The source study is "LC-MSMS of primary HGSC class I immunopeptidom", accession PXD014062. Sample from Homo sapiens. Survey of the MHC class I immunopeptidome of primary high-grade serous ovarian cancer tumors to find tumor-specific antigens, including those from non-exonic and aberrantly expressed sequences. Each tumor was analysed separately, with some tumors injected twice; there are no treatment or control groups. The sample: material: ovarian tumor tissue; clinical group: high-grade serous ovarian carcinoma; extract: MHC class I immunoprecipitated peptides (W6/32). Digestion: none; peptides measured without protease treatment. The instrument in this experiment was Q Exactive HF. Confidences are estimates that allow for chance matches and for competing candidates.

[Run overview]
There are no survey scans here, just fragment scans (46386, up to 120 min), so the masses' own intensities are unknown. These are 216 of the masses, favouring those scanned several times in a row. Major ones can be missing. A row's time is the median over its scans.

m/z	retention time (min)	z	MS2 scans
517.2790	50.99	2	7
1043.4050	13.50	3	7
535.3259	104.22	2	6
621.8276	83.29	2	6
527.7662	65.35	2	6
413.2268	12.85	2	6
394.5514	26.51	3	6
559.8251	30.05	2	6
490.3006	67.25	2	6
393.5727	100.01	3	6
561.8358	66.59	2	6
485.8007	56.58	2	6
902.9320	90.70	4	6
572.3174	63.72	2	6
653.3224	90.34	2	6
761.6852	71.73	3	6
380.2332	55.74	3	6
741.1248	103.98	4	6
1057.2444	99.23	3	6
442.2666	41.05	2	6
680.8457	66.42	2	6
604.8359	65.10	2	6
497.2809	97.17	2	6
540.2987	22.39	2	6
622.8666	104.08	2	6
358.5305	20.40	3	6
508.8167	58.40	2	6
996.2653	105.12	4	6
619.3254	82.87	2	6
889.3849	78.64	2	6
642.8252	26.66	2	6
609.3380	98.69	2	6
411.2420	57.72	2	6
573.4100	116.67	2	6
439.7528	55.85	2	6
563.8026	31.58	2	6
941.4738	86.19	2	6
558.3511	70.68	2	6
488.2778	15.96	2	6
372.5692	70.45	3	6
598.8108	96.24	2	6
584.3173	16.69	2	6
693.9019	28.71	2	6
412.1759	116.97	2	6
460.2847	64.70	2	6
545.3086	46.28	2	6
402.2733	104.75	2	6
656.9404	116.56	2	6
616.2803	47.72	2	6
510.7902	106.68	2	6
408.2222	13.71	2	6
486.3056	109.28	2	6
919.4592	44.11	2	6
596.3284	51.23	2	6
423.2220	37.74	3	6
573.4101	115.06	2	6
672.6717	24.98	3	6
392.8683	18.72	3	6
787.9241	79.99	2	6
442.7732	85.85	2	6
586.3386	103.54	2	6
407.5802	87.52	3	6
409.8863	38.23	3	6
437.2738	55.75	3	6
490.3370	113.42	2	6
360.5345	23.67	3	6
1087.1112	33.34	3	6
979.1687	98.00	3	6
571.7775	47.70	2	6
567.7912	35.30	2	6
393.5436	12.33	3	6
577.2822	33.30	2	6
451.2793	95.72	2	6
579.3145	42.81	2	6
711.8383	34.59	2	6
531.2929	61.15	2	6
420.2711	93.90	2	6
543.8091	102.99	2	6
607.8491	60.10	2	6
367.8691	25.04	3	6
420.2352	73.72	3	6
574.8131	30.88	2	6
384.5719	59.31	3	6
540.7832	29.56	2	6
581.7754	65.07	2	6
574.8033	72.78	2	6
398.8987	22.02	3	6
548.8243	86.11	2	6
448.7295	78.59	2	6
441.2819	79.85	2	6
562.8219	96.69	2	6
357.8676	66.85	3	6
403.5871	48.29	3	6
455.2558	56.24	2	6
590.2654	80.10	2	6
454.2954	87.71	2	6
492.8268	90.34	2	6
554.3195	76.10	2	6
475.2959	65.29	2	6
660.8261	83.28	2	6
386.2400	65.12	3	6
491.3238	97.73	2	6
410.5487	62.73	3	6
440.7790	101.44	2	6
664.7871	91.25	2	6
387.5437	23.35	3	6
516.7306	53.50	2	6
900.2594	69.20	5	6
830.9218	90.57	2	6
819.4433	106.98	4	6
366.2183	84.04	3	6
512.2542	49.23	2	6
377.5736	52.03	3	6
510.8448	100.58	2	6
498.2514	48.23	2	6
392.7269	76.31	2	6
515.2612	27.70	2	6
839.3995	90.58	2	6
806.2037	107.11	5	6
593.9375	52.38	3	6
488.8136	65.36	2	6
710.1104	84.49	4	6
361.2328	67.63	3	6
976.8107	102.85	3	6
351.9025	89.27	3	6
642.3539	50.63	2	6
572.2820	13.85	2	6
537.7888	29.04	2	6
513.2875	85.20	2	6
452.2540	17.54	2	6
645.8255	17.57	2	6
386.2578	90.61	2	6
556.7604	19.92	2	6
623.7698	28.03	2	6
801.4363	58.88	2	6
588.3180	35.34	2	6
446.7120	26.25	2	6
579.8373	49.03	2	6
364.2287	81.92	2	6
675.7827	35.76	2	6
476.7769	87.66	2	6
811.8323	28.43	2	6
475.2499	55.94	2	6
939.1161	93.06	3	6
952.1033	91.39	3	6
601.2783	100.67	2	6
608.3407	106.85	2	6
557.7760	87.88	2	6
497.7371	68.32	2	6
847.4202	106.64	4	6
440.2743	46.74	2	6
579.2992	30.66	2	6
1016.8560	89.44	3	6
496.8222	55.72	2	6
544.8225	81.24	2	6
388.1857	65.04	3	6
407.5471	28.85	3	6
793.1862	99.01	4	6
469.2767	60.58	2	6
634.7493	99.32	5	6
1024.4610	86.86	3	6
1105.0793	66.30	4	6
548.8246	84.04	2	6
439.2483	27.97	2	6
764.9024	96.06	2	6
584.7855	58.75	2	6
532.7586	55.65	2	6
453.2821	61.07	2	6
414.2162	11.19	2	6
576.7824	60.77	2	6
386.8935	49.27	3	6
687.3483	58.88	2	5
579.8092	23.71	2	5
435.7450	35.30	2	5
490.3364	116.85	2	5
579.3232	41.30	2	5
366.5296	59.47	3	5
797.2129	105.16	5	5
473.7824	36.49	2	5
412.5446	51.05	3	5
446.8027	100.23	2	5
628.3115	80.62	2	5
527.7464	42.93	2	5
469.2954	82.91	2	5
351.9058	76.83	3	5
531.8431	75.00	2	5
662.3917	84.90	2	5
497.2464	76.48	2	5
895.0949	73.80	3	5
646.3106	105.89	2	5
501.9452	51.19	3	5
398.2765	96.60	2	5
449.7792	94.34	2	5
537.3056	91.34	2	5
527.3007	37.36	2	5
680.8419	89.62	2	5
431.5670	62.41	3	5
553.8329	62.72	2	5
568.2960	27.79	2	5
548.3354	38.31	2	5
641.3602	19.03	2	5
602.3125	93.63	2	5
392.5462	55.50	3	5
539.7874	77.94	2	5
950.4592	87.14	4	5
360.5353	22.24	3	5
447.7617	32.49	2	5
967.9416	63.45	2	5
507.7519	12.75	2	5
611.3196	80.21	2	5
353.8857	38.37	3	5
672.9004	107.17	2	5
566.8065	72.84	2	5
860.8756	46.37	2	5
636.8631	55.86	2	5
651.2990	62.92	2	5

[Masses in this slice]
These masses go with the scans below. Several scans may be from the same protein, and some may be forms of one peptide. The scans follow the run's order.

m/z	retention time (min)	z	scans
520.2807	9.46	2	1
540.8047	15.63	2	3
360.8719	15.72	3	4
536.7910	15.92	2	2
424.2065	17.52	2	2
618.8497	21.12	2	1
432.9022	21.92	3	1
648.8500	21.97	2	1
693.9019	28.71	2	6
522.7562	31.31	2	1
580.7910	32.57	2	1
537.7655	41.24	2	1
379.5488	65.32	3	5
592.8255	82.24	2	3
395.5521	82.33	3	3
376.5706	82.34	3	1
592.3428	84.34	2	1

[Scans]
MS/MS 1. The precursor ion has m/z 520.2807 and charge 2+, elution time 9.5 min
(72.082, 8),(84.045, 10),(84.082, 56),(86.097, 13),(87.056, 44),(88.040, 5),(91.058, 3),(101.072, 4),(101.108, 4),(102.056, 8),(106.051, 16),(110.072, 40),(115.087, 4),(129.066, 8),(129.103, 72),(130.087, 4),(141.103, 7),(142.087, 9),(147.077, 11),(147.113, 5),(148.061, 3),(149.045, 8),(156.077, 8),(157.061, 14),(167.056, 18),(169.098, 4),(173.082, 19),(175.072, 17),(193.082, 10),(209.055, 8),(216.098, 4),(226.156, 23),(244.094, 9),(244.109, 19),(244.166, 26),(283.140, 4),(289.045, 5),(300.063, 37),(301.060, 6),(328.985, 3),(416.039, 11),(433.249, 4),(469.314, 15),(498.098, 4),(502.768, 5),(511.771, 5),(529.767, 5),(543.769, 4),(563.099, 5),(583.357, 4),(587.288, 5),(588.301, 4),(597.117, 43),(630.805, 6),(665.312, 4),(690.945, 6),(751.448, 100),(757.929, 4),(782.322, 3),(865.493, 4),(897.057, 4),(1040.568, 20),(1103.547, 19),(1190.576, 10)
ID: SSNPANPKPK
Conf.: 99%
Protein: Endoplasmic reticulum metallopeptidase 1 (ERMP1, Q7Z2K6)
Peak assignments:
mz,ion
147.113,y1
244.166,y2
469.314,y4
583.357,y5
751.448,y7
865.493,y8
433.249,y8++
175.072,b2
129.103,y1-H2O
130.087,y1-NH3
226.156,y2-H2O
157.061,b2-H2O
147.077,a2
511.771,precursor-NH3++
283.140,int. NPA
84.082,imm K-NH3
87.056,imm N
101.108,imm K

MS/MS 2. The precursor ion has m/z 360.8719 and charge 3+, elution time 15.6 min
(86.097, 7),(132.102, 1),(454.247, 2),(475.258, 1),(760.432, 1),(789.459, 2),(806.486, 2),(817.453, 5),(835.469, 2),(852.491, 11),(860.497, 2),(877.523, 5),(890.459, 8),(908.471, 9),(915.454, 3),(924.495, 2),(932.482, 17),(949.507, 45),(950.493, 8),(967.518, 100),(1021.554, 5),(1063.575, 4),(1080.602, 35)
ID: RPRRPNGDI
Conf.: 90%
Protein: Integrin beta-4 (ITGB4, P16144)
Peak assignments:
mz,ion
132.102,y1
924.495,y8
949.507,b8
475.258,b8++
454.247,y8-NH3++
760.432,b6-NH3
817.453,b7-NH3
932.482,b8-NH3
1080.602,precursor
86.097,imm L/I

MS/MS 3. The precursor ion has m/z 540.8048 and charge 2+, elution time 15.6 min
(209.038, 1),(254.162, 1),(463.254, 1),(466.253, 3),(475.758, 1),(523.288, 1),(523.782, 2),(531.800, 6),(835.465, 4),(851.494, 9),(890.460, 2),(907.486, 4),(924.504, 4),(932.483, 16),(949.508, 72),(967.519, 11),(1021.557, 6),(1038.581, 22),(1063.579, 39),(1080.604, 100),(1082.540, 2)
ID: RPRRPNGDI
Conf.: 90%
Protein: Integrin beta-4 (ITGB4, P16144)
Peak assignments:
mz,ion
924.504,y8
254.162,b2
949.508,b8
907.486,y8-NH3
932.483,b8-NH3
466.253,b8-H2O++
531.800,precursor-H2O++
1080.604,precursor

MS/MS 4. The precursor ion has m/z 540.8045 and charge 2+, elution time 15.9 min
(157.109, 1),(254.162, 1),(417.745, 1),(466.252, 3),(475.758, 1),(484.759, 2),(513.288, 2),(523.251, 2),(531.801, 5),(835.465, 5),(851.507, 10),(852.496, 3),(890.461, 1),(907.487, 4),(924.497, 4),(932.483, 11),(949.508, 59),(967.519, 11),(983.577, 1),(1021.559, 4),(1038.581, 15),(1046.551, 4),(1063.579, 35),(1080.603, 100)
The same precursor as scan 3 and at about the same time. Recurring here: that scan's b2, b8 and y8.
ID: RPRRPNGDI
Conf.: 99%
Protein: Integrin beta-4 (ITGB4, P16144)
Peak assignments:
mz,ion
924.497,y8
254.162,b2
417.745,b7++
949.508,b8
907.487,y8-NH3
932.483,b8-NH3
466.252,b8-H2O++
531.801,precursor-H2O++
1080.603,precursor

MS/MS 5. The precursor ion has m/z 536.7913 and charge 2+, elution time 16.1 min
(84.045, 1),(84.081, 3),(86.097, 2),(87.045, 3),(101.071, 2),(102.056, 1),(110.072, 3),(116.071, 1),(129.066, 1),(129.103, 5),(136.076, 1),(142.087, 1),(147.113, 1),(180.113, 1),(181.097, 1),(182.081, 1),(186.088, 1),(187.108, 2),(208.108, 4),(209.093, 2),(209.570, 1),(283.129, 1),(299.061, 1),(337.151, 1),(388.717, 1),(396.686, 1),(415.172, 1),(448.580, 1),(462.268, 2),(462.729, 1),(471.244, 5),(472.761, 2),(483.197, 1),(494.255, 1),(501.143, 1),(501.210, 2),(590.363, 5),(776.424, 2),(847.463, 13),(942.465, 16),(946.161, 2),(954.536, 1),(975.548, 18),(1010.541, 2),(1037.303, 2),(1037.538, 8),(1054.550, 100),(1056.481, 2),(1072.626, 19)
ID: QPAGEKRSSL
Conf.: 99%
Protein: Dynein axonemal assembly factor 9 (DNAAF9, Q5TEA3)
Peak assignments:
mz,ion
462.268,y4
590.363,y5
776.424,y7
388.717,y7++
847.463,y8
472.761,y9++
471.244,b9++
208.108,b2-H2O
209.093,b2-NH3
337.151,b4-NH3
462.729,b9-NH3++
101.071,a1
84.045,imm E-H2O
84.081,imm K-NH3
86.097,imm L/I
102.056,imm E

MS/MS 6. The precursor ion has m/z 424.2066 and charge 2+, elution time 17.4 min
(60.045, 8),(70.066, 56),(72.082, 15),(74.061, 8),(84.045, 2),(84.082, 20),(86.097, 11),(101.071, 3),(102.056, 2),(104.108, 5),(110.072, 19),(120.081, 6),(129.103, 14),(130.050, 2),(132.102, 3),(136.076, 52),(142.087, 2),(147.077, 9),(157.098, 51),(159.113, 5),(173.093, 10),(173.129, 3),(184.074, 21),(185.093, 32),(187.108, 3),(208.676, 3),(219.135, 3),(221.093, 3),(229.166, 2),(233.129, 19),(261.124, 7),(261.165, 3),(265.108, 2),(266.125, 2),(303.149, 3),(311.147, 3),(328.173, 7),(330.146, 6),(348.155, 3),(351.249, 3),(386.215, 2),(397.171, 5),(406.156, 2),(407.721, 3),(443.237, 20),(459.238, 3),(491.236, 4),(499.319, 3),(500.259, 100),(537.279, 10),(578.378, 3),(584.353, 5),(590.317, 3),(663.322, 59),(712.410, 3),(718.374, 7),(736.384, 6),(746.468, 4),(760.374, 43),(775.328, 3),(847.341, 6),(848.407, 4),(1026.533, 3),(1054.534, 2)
ID: SPYGGGRPG
Conf.: 99%
Protein: Small ribosomal subunit protein uS4 (RPS9, P46781)
Peak assignments:
mz,ion
173.093,y2
386.215,y4
443.237,y5
500.259,y6
663.322,y7
760.374,y8
185.093,b2
348.155,b3
330.146,b3-H2O
60.045,a1
157.098,a2
221.093,int. YG
233.129,int. PY-CO
261.124,int. PY
328.173,int. GGGR
70.066,imm P
136.076,imm Y

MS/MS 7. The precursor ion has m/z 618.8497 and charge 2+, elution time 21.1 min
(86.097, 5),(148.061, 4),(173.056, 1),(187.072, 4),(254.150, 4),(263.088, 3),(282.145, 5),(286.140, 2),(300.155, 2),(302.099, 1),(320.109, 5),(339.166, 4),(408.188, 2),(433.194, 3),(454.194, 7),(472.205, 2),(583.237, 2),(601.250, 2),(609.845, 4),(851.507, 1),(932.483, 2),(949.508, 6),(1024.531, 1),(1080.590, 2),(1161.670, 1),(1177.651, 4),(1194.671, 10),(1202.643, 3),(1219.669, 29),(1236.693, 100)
ID: RPRRPNGDIVG
Conf.: 90%
Protein: Integrin beta-4 (ITGB4, P16144)
Peak assignments:
mz,ion
1080.590,y10
949.508,b8
1161.670,b10
932.483,b8-NH3
609.845,precursor-H2O++
1236.693,precursor
86.097,imm L/I

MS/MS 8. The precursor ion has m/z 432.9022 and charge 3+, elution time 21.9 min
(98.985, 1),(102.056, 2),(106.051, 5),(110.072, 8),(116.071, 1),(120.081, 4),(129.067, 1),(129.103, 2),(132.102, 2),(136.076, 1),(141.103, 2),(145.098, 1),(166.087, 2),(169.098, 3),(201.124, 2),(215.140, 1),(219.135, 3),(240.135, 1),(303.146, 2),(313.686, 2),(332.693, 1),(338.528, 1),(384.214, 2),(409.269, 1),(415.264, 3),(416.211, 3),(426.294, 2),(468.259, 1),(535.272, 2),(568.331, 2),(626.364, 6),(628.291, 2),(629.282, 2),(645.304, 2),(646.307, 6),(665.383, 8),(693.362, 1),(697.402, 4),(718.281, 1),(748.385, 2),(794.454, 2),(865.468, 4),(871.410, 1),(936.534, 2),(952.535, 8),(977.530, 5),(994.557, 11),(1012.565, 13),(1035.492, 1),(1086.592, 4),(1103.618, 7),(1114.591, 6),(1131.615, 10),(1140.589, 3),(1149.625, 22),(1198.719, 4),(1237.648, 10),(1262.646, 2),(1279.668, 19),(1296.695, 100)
ID: RLRPGEERHF
Conf.: 90%
Protein: Integrin beta-4 (ITGB4, P16144)
Peak assignments:
mz,ion
166.087,y1
303.146,y2
871.410,y7
1140.589,y9
426.294,b3
994.557,b8
1131.615,b9
409.269,b3-NH3
977.530,b8-NH3
1114.591,b9-NH3
1103.618,a9
1296.695,precursor
102.056,imm E
110.072,imm H
120.081,imm F

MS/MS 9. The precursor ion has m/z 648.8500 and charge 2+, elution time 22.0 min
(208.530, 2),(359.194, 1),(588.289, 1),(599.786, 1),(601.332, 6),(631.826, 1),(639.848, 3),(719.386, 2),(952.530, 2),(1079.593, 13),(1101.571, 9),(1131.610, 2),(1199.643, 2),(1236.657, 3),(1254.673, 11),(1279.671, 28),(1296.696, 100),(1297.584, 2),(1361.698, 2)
ID: RLRPGEERHF
Conf.: 60%
Protein: Integrin beta-4 (ITGB4, P16144), if the peptide is right
Peak assignments:
mz,ion
588.289,y4
1131.610,b9
639.848,precursor-H2O++
1296.696,precursor

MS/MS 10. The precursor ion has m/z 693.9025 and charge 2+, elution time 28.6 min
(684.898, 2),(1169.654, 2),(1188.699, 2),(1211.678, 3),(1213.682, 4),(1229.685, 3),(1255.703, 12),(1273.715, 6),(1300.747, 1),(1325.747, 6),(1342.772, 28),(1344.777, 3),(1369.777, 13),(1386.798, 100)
ID: TPRRPFEKSRL
Conf.: 60%
Other candidates: LSGELREVKKDL (5%)
Protein: Small ribosomal subunit protein uS4 (RPS9, P46781), if the peptide is right
Peak assignments (first sequence):
mz,ion
1188.699,y9
1255.703,b10
684.898,precursor-H2O++
1386.798,precursor

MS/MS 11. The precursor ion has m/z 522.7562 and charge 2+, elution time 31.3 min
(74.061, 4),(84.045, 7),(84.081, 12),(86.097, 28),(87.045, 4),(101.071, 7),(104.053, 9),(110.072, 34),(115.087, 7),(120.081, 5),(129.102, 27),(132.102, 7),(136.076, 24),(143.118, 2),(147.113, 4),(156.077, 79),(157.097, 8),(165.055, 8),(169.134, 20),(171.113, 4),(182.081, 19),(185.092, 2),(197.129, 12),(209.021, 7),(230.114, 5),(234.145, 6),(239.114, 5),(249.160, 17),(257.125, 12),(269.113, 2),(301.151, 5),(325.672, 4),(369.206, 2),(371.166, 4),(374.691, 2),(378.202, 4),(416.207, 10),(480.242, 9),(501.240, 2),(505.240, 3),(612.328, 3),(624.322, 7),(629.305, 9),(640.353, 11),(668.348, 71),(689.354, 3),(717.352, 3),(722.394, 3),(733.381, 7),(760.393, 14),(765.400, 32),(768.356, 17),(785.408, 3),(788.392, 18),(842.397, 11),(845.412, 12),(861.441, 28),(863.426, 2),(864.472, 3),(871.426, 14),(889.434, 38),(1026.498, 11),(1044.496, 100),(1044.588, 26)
ID: MQRPGFATH
Conf.: 99%
Protein: Integrin beta-4 (ITGB4, P16144)
Peak assignments:
mz,ion
156.077,y1
257.125,y2
629.305,y6
785.408,y7
416.207,b3
717.352,b6
788.392,b7
889.434,b8
239.114,y2-H2O
871.426,b8-H2O
689.354,a6
760.393,a7
861.441,a8
74.061,imm T
84.045,imm Q-NH3
101.071,imm Q
104.053,imm M
110.072,imm H
120.081,imm F
Likely interfering peptide: GQRPTQPVY, 2+, precursor 523.28. Ions: y1 182.081, y3 378.202, b6 668.348, b7 765.400, b8 864.472

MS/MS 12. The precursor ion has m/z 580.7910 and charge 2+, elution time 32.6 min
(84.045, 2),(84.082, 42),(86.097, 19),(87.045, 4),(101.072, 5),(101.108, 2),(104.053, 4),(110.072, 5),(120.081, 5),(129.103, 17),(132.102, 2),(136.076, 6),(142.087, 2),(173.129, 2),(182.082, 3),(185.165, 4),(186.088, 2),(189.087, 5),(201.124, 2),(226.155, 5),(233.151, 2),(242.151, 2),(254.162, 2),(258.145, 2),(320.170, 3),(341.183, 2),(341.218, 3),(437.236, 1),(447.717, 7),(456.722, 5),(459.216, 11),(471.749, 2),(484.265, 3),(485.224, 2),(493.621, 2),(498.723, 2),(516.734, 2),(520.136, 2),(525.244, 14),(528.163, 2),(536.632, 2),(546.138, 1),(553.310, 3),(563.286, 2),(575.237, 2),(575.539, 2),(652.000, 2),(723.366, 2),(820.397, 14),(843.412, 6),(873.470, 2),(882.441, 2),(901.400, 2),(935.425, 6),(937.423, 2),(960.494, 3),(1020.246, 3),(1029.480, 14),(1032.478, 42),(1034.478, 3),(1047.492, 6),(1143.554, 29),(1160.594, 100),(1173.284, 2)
ID: KPDTRECAQL
Conf.: 80%
Protein: Integrin beta-4 (ITGB4, P16144), if the peptide is right
Peak assignments:
mz,ion
132.102,y1
820.397,y7
935.425,y8
1032.478,y9
226.155,b2
341.183,b3
1029.480,b9
242.151,y2-H2O
459.216,y8-H2O++
101.108,a1
84.045,imm E-H2O
84.082,imm K-NH3
86.097,imm L/I
101.072,imm Q

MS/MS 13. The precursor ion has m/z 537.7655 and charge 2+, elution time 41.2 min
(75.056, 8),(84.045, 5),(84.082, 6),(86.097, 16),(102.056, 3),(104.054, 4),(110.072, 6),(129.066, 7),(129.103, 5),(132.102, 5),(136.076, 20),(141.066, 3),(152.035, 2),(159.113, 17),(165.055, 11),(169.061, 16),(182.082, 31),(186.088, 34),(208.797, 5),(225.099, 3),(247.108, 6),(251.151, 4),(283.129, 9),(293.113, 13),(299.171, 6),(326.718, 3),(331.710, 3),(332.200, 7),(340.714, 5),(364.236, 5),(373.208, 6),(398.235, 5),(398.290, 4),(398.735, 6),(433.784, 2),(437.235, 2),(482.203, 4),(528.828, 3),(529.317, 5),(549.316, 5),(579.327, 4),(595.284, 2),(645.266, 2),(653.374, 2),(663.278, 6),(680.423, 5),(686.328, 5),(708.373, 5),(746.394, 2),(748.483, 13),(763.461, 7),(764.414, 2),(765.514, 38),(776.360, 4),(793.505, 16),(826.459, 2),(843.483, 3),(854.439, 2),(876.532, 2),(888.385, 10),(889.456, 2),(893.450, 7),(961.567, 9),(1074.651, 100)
ID: GQILHSQEY
Conf.: 99%
Protein: Dimethylaniline monooxygenase [N-oxide-forming] 4 (FMO4, P31512)
Peak assignments:
mz,ion
182.082,y1
663.278,y5
776.360,y6
186.088,b2
299.171,b3
549.316,b5
764.414,b7
893.450,b8
293.113,y2-H2O
645.266,y5-H2O
169.061,b2-NH3
746.394,b7-H2O
364.236,int. ILH
482.203,int. HSQE
84.045,imm E-H2O
86.097,imm L/I
102.056,imm E
110.072,imm H
136.076,imm Y

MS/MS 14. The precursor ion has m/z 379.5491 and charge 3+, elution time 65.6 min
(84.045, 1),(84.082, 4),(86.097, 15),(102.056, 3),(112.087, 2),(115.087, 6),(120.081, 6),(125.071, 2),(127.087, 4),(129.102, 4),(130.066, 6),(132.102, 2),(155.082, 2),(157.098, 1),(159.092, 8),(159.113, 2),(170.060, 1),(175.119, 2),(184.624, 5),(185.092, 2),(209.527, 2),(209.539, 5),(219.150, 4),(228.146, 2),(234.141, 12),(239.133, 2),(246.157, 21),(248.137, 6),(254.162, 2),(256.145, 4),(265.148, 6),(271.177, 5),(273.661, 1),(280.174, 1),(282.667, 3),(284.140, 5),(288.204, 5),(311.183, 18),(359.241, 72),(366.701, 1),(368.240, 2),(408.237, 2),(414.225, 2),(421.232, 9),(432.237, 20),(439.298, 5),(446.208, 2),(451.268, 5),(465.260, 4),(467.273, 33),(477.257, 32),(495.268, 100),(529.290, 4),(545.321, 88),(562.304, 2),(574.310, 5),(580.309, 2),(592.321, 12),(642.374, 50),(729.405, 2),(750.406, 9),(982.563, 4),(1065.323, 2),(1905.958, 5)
ID: GPRPSPWARL
Conf.: 99%
Protein: Integrin beta-4 (ITGB4, P16144)
Peak assignments:
mz,ion
132.102,y1
288.204,y2
359.241,y3
545.321,y4
642.374,y5
729.405,y6
982.563,y8
155.082,b2
311.183,b3
408.237,b4
495.268,b5
248.137,b5++
592.321,b6
271.177,y2-NH3
477.257,b5-H2O
239.133,b5-H2O++
574.310,b6-H2O
127.087,a2
467.273,a5
157.098,int. PS-CO
185.092,int. PS
228.146,int. AR
254.162,int. PR
256.145,int. PW-CO
284.140,int. PW
414.225,int. WAR
86.097,imm L/I
112.087,imm R-NH3
159.092,imm W

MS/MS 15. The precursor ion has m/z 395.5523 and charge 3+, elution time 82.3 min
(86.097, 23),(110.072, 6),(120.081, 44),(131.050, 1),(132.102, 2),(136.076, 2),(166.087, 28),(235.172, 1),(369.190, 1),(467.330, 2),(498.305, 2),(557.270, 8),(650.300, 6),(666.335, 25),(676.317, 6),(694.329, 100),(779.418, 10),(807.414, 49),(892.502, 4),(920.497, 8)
ID: RPDSTHLLVF
Conf.: 99%
Protein: Integrin beta-4 (ITGB4, P16144)
Peak assignments:
mz,ion
166.087,y1
369.190,b3
557.270,b5
694.329,b6
807.414,b7
920.497,b8
676.317,b6-H2O
666.335,a6
779.418,a7
892.502,a8
86.097,imm L/I
110.072,imm H
120.081,imm F

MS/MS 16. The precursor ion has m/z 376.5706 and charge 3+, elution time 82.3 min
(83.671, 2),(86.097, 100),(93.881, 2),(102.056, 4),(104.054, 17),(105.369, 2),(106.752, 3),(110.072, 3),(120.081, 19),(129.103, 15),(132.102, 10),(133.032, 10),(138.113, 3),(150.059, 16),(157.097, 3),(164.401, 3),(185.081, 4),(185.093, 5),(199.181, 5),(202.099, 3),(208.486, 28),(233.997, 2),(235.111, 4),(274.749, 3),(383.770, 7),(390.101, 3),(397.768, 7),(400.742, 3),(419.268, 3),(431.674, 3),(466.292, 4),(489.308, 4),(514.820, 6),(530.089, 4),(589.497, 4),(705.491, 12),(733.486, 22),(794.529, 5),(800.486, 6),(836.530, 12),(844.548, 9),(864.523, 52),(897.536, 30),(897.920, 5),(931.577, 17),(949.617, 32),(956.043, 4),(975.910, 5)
ID: VPSKLRLVCL
Conf.: 99%
Protein: ATP-dependent DNA helicase DDX31 (DDX31, Q9H8H2)
Peak assignments:
mz,ion
132.102,y1
235.111,y2
844.548,y7
931.577,y8
466.292,y8++
514.820,y9++
794.529,b7
397.768,b7++
86.097,imm L/I

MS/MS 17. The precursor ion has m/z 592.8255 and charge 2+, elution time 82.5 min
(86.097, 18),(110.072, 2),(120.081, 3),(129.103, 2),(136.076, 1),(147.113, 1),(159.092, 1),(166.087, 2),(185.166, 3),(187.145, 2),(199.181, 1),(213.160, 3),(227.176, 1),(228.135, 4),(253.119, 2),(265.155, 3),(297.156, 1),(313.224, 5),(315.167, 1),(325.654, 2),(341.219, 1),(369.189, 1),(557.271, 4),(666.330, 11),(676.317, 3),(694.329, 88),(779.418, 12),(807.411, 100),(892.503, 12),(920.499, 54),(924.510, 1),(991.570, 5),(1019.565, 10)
Same neutral mass as scan 15, at another charge and at about the same time. Recurring here: scan 15's b3, b5, b6, b7, b8 and y1.
ID: RPDSTHLLVF
Conf.: 99%
Protein: Integrin beta-4 (ITGB4, P16144)
Peak assignments:
mz,ion
166.087,y1
265.155,y2
369.189,b3
557.271,b5
694.329,b6
807.411,b7
920.499,b8
1019.565,b9
676.317,b6-H2O
666.330,a6
779.418,a7
892.503,a8
991.570,a9
185.166,int. LV-CO
199.181,int. LL-CO
213.160,int. LV
227.176,int. LL
86.097,imm L/I
110.072,imm H
120.081,imm F

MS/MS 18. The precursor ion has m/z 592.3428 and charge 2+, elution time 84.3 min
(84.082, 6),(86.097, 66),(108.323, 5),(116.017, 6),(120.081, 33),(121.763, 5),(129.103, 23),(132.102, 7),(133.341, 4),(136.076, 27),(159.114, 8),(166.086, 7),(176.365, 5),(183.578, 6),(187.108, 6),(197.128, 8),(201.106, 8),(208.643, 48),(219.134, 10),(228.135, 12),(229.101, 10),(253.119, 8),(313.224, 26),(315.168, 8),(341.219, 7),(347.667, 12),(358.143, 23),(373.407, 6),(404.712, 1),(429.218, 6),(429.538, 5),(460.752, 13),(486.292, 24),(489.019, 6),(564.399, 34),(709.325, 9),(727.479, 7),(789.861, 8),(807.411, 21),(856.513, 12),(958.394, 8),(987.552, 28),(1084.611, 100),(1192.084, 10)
ID: VPMEIKPGISL
Conf.: 99%
Protein: Integrator complex subunit 9 (INTS9, Q9NV88)
Peak assignments:
mz,ion
132.102,y1
219.134,y2
486.292,y5
727.479,y7
856.513,y8
987.552,y9
1084.611,y10
197.128,b2
358.143,int. PME
84.082,imm K-NH3
86.097,imm L/I

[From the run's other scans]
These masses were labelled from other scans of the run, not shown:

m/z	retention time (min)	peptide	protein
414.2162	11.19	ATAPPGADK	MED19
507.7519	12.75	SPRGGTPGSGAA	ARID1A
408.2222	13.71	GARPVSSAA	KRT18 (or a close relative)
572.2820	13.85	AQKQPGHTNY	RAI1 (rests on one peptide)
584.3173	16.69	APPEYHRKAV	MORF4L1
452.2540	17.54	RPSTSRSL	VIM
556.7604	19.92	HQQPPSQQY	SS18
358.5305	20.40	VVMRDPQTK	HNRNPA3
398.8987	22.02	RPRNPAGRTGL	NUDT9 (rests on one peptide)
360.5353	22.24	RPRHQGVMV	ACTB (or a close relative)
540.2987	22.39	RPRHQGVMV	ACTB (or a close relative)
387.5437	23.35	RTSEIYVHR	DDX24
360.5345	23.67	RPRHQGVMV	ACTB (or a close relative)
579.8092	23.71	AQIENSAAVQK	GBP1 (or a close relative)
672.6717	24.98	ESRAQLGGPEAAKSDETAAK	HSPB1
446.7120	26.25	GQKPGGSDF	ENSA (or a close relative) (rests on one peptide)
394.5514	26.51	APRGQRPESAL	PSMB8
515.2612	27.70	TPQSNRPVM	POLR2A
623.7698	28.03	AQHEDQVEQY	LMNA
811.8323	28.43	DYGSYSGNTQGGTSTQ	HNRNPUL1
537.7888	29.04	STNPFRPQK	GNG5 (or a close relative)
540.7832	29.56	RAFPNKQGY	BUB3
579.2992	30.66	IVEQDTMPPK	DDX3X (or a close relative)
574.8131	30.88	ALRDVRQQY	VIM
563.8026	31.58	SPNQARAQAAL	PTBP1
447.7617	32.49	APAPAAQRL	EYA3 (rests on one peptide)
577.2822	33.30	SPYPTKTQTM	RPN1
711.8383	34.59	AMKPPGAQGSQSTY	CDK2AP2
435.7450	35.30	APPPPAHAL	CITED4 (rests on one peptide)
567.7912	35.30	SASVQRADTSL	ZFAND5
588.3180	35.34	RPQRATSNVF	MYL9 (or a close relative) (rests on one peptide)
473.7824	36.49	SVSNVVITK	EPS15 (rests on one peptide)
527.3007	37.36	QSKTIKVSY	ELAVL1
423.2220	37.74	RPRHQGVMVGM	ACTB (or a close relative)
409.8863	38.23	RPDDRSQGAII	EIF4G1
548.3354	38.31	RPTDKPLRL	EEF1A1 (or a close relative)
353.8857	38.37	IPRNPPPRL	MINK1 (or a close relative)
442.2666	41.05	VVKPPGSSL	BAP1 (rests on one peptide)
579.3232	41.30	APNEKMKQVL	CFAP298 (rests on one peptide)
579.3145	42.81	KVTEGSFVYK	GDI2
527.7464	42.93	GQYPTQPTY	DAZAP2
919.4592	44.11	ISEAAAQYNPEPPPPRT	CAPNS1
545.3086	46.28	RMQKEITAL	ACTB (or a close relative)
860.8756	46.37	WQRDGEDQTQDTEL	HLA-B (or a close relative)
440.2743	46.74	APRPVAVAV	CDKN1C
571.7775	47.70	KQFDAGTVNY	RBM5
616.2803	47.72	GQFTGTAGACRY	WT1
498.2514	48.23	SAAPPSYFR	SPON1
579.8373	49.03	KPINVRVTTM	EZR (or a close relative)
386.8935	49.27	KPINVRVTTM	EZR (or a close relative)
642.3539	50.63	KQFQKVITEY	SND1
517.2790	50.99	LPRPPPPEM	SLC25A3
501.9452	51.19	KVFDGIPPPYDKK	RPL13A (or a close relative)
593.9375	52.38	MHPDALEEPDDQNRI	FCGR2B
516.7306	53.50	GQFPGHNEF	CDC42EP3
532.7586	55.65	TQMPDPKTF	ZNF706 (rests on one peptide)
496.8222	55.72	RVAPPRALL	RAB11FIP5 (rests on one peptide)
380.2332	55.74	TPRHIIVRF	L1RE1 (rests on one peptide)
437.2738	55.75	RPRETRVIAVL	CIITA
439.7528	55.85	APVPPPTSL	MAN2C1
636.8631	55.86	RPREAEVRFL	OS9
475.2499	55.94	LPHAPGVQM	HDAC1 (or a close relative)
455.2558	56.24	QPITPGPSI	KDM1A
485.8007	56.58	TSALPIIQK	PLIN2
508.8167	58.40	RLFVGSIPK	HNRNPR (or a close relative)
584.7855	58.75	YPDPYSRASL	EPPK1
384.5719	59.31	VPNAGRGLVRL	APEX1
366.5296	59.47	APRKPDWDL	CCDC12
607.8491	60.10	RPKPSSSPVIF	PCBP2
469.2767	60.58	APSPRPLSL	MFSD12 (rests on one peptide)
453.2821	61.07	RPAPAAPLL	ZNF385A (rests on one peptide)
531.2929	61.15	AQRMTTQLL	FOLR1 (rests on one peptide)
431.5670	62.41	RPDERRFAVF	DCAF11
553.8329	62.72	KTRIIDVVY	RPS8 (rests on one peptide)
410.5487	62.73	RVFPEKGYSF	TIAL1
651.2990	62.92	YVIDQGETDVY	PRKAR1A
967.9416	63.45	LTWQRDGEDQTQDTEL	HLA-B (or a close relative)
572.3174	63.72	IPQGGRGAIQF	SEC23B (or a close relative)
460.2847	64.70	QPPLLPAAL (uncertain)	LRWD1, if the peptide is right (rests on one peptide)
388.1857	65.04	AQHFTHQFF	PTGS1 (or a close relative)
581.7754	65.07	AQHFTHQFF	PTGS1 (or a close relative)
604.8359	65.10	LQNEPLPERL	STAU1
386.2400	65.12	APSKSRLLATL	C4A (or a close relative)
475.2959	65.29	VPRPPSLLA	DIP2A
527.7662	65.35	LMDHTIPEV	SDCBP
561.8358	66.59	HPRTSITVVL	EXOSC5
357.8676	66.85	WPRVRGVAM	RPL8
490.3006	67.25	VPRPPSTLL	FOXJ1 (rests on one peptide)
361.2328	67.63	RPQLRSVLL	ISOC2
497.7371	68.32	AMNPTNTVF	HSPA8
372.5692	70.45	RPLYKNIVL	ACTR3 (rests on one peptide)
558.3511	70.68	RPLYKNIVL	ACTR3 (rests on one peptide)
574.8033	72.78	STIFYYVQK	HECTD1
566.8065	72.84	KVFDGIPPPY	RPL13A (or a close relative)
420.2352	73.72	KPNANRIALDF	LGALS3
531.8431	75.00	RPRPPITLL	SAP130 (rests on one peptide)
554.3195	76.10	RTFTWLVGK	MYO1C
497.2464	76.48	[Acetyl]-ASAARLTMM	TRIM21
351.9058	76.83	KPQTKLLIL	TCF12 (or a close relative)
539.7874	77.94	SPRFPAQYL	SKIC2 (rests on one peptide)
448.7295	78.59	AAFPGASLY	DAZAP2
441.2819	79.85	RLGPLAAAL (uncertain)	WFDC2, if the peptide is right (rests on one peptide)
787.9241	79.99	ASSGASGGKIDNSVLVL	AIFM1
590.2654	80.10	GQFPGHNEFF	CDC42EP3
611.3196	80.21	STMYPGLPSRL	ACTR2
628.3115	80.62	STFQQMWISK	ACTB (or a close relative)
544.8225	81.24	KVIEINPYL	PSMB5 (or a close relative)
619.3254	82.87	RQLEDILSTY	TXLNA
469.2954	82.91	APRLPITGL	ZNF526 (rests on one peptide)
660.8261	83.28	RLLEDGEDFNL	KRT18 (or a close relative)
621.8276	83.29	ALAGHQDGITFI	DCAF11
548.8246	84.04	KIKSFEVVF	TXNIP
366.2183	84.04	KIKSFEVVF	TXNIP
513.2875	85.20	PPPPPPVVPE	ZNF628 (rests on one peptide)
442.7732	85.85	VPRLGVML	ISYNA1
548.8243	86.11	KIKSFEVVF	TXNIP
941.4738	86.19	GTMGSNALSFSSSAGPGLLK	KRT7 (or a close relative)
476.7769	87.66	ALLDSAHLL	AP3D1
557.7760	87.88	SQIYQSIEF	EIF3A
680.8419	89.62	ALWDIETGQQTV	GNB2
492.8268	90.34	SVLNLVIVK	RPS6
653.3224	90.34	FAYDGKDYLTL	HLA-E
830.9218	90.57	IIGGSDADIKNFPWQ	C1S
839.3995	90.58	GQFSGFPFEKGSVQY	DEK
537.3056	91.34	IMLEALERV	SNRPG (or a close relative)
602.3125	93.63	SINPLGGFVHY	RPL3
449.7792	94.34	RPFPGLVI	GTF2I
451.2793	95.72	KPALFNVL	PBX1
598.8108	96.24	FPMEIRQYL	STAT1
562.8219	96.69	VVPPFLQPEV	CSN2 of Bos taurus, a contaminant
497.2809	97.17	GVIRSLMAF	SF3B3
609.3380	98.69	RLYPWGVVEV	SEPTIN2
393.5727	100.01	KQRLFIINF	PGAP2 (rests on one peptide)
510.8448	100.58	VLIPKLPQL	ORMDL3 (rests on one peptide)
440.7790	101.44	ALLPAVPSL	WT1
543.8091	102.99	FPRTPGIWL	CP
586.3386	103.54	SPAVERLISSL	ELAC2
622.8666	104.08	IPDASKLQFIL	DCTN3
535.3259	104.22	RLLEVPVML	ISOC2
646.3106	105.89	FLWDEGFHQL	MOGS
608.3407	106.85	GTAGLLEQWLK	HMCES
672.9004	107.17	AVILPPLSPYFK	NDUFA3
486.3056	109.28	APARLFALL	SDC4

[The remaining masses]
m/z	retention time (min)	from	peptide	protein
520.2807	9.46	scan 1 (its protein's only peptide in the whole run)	SSNPANPKPK	ERMP1 (rests on one peptide)
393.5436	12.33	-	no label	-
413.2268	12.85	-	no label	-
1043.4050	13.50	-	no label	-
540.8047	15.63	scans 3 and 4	RPRRPNGDI	ITGB4
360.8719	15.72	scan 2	RPRRPNGDI	ITGB4
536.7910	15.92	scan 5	QPAGEKRSSL	DNAAF9
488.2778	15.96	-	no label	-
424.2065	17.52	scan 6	SPYGGGRPG	RPS9
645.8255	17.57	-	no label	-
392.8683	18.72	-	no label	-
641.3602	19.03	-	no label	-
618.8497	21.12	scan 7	RPRRPNGDIVG	ITGB4
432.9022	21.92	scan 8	RLRPGEERHF	ITGB4
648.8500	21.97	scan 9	RLRPGEERHF (uncertain)	ITGB4, if the peptide is right
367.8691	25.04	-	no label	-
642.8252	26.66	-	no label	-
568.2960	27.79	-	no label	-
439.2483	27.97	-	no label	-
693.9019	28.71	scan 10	TPRRPFEKSRL (uncertain)	RPS9, if the peptide is right
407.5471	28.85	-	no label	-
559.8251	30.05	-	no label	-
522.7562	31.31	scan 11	MQRPGFATH	ITGB4
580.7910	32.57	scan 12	KPDTRECAQL (uncertain)	ITGB4, if the peptide is right
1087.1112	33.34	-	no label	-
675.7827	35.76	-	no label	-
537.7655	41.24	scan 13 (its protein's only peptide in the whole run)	GQILHSQEY	FMO4 (rests on one peptide)
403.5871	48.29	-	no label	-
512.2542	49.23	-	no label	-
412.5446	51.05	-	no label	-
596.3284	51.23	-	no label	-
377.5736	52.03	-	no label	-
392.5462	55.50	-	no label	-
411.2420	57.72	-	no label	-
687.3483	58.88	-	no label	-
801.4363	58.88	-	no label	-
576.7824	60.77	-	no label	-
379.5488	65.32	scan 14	GPRPSPWARL	ITGB4
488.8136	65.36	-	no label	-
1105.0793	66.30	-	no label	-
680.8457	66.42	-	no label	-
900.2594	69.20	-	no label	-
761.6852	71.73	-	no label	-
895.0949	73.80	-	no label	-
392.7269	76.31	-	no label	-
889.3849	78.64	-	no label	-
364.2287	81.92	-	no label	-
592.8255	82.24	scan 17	RPDSTHLLVF	ITGB4
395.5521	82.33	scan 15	RPDSTHLLVF	ITGB4
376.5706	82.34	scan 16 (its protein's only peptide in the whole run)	VPSKLRLVCL	DDX31 (rests on one peptide)
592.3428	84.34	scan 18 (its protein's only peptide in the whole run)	VPMEIKPGISL	INTS9 (rests on one peptide)
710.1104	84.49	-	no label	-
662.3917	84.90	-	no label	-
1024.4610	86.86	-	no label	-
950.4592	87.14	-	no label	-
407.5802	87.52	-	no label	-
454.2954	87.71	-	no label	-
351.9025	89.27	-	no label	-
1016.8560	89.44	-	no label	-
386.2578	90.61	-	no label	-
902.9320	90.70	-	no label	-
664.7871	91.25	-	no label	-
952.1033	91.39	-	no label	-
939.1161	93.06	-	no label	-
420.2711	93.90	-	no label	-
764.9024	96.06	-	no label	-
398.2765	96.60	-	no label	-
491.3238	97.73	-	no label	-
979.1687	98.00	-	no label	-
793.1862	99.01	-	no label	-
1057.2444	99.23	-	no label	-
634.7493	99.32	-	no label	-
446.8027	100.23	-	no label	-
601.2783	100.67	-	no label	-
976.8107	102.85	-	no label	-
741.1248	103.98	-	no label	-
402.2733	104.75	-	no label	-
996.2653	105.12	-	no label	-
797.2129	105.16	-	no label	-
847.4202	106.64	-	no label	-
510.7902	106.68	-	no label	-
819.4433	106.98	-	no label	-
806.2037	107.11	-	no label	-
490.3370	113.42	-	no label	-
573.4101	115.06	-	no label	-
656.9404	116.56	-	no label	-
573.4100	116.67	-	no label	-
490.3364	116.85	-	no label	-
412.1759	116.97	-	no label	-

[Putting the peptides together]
- Scans 2, 3, 4, 7, 8, 11, 14, 15 and 17: 6 peptides of Integrin beta-4 (ITGB4, P16144). These scans cover residues 3-12, 109-118, 252-261, 798-806 and 1663-1673 of its 1822 residues. Scans 9 and 12 may belong here too.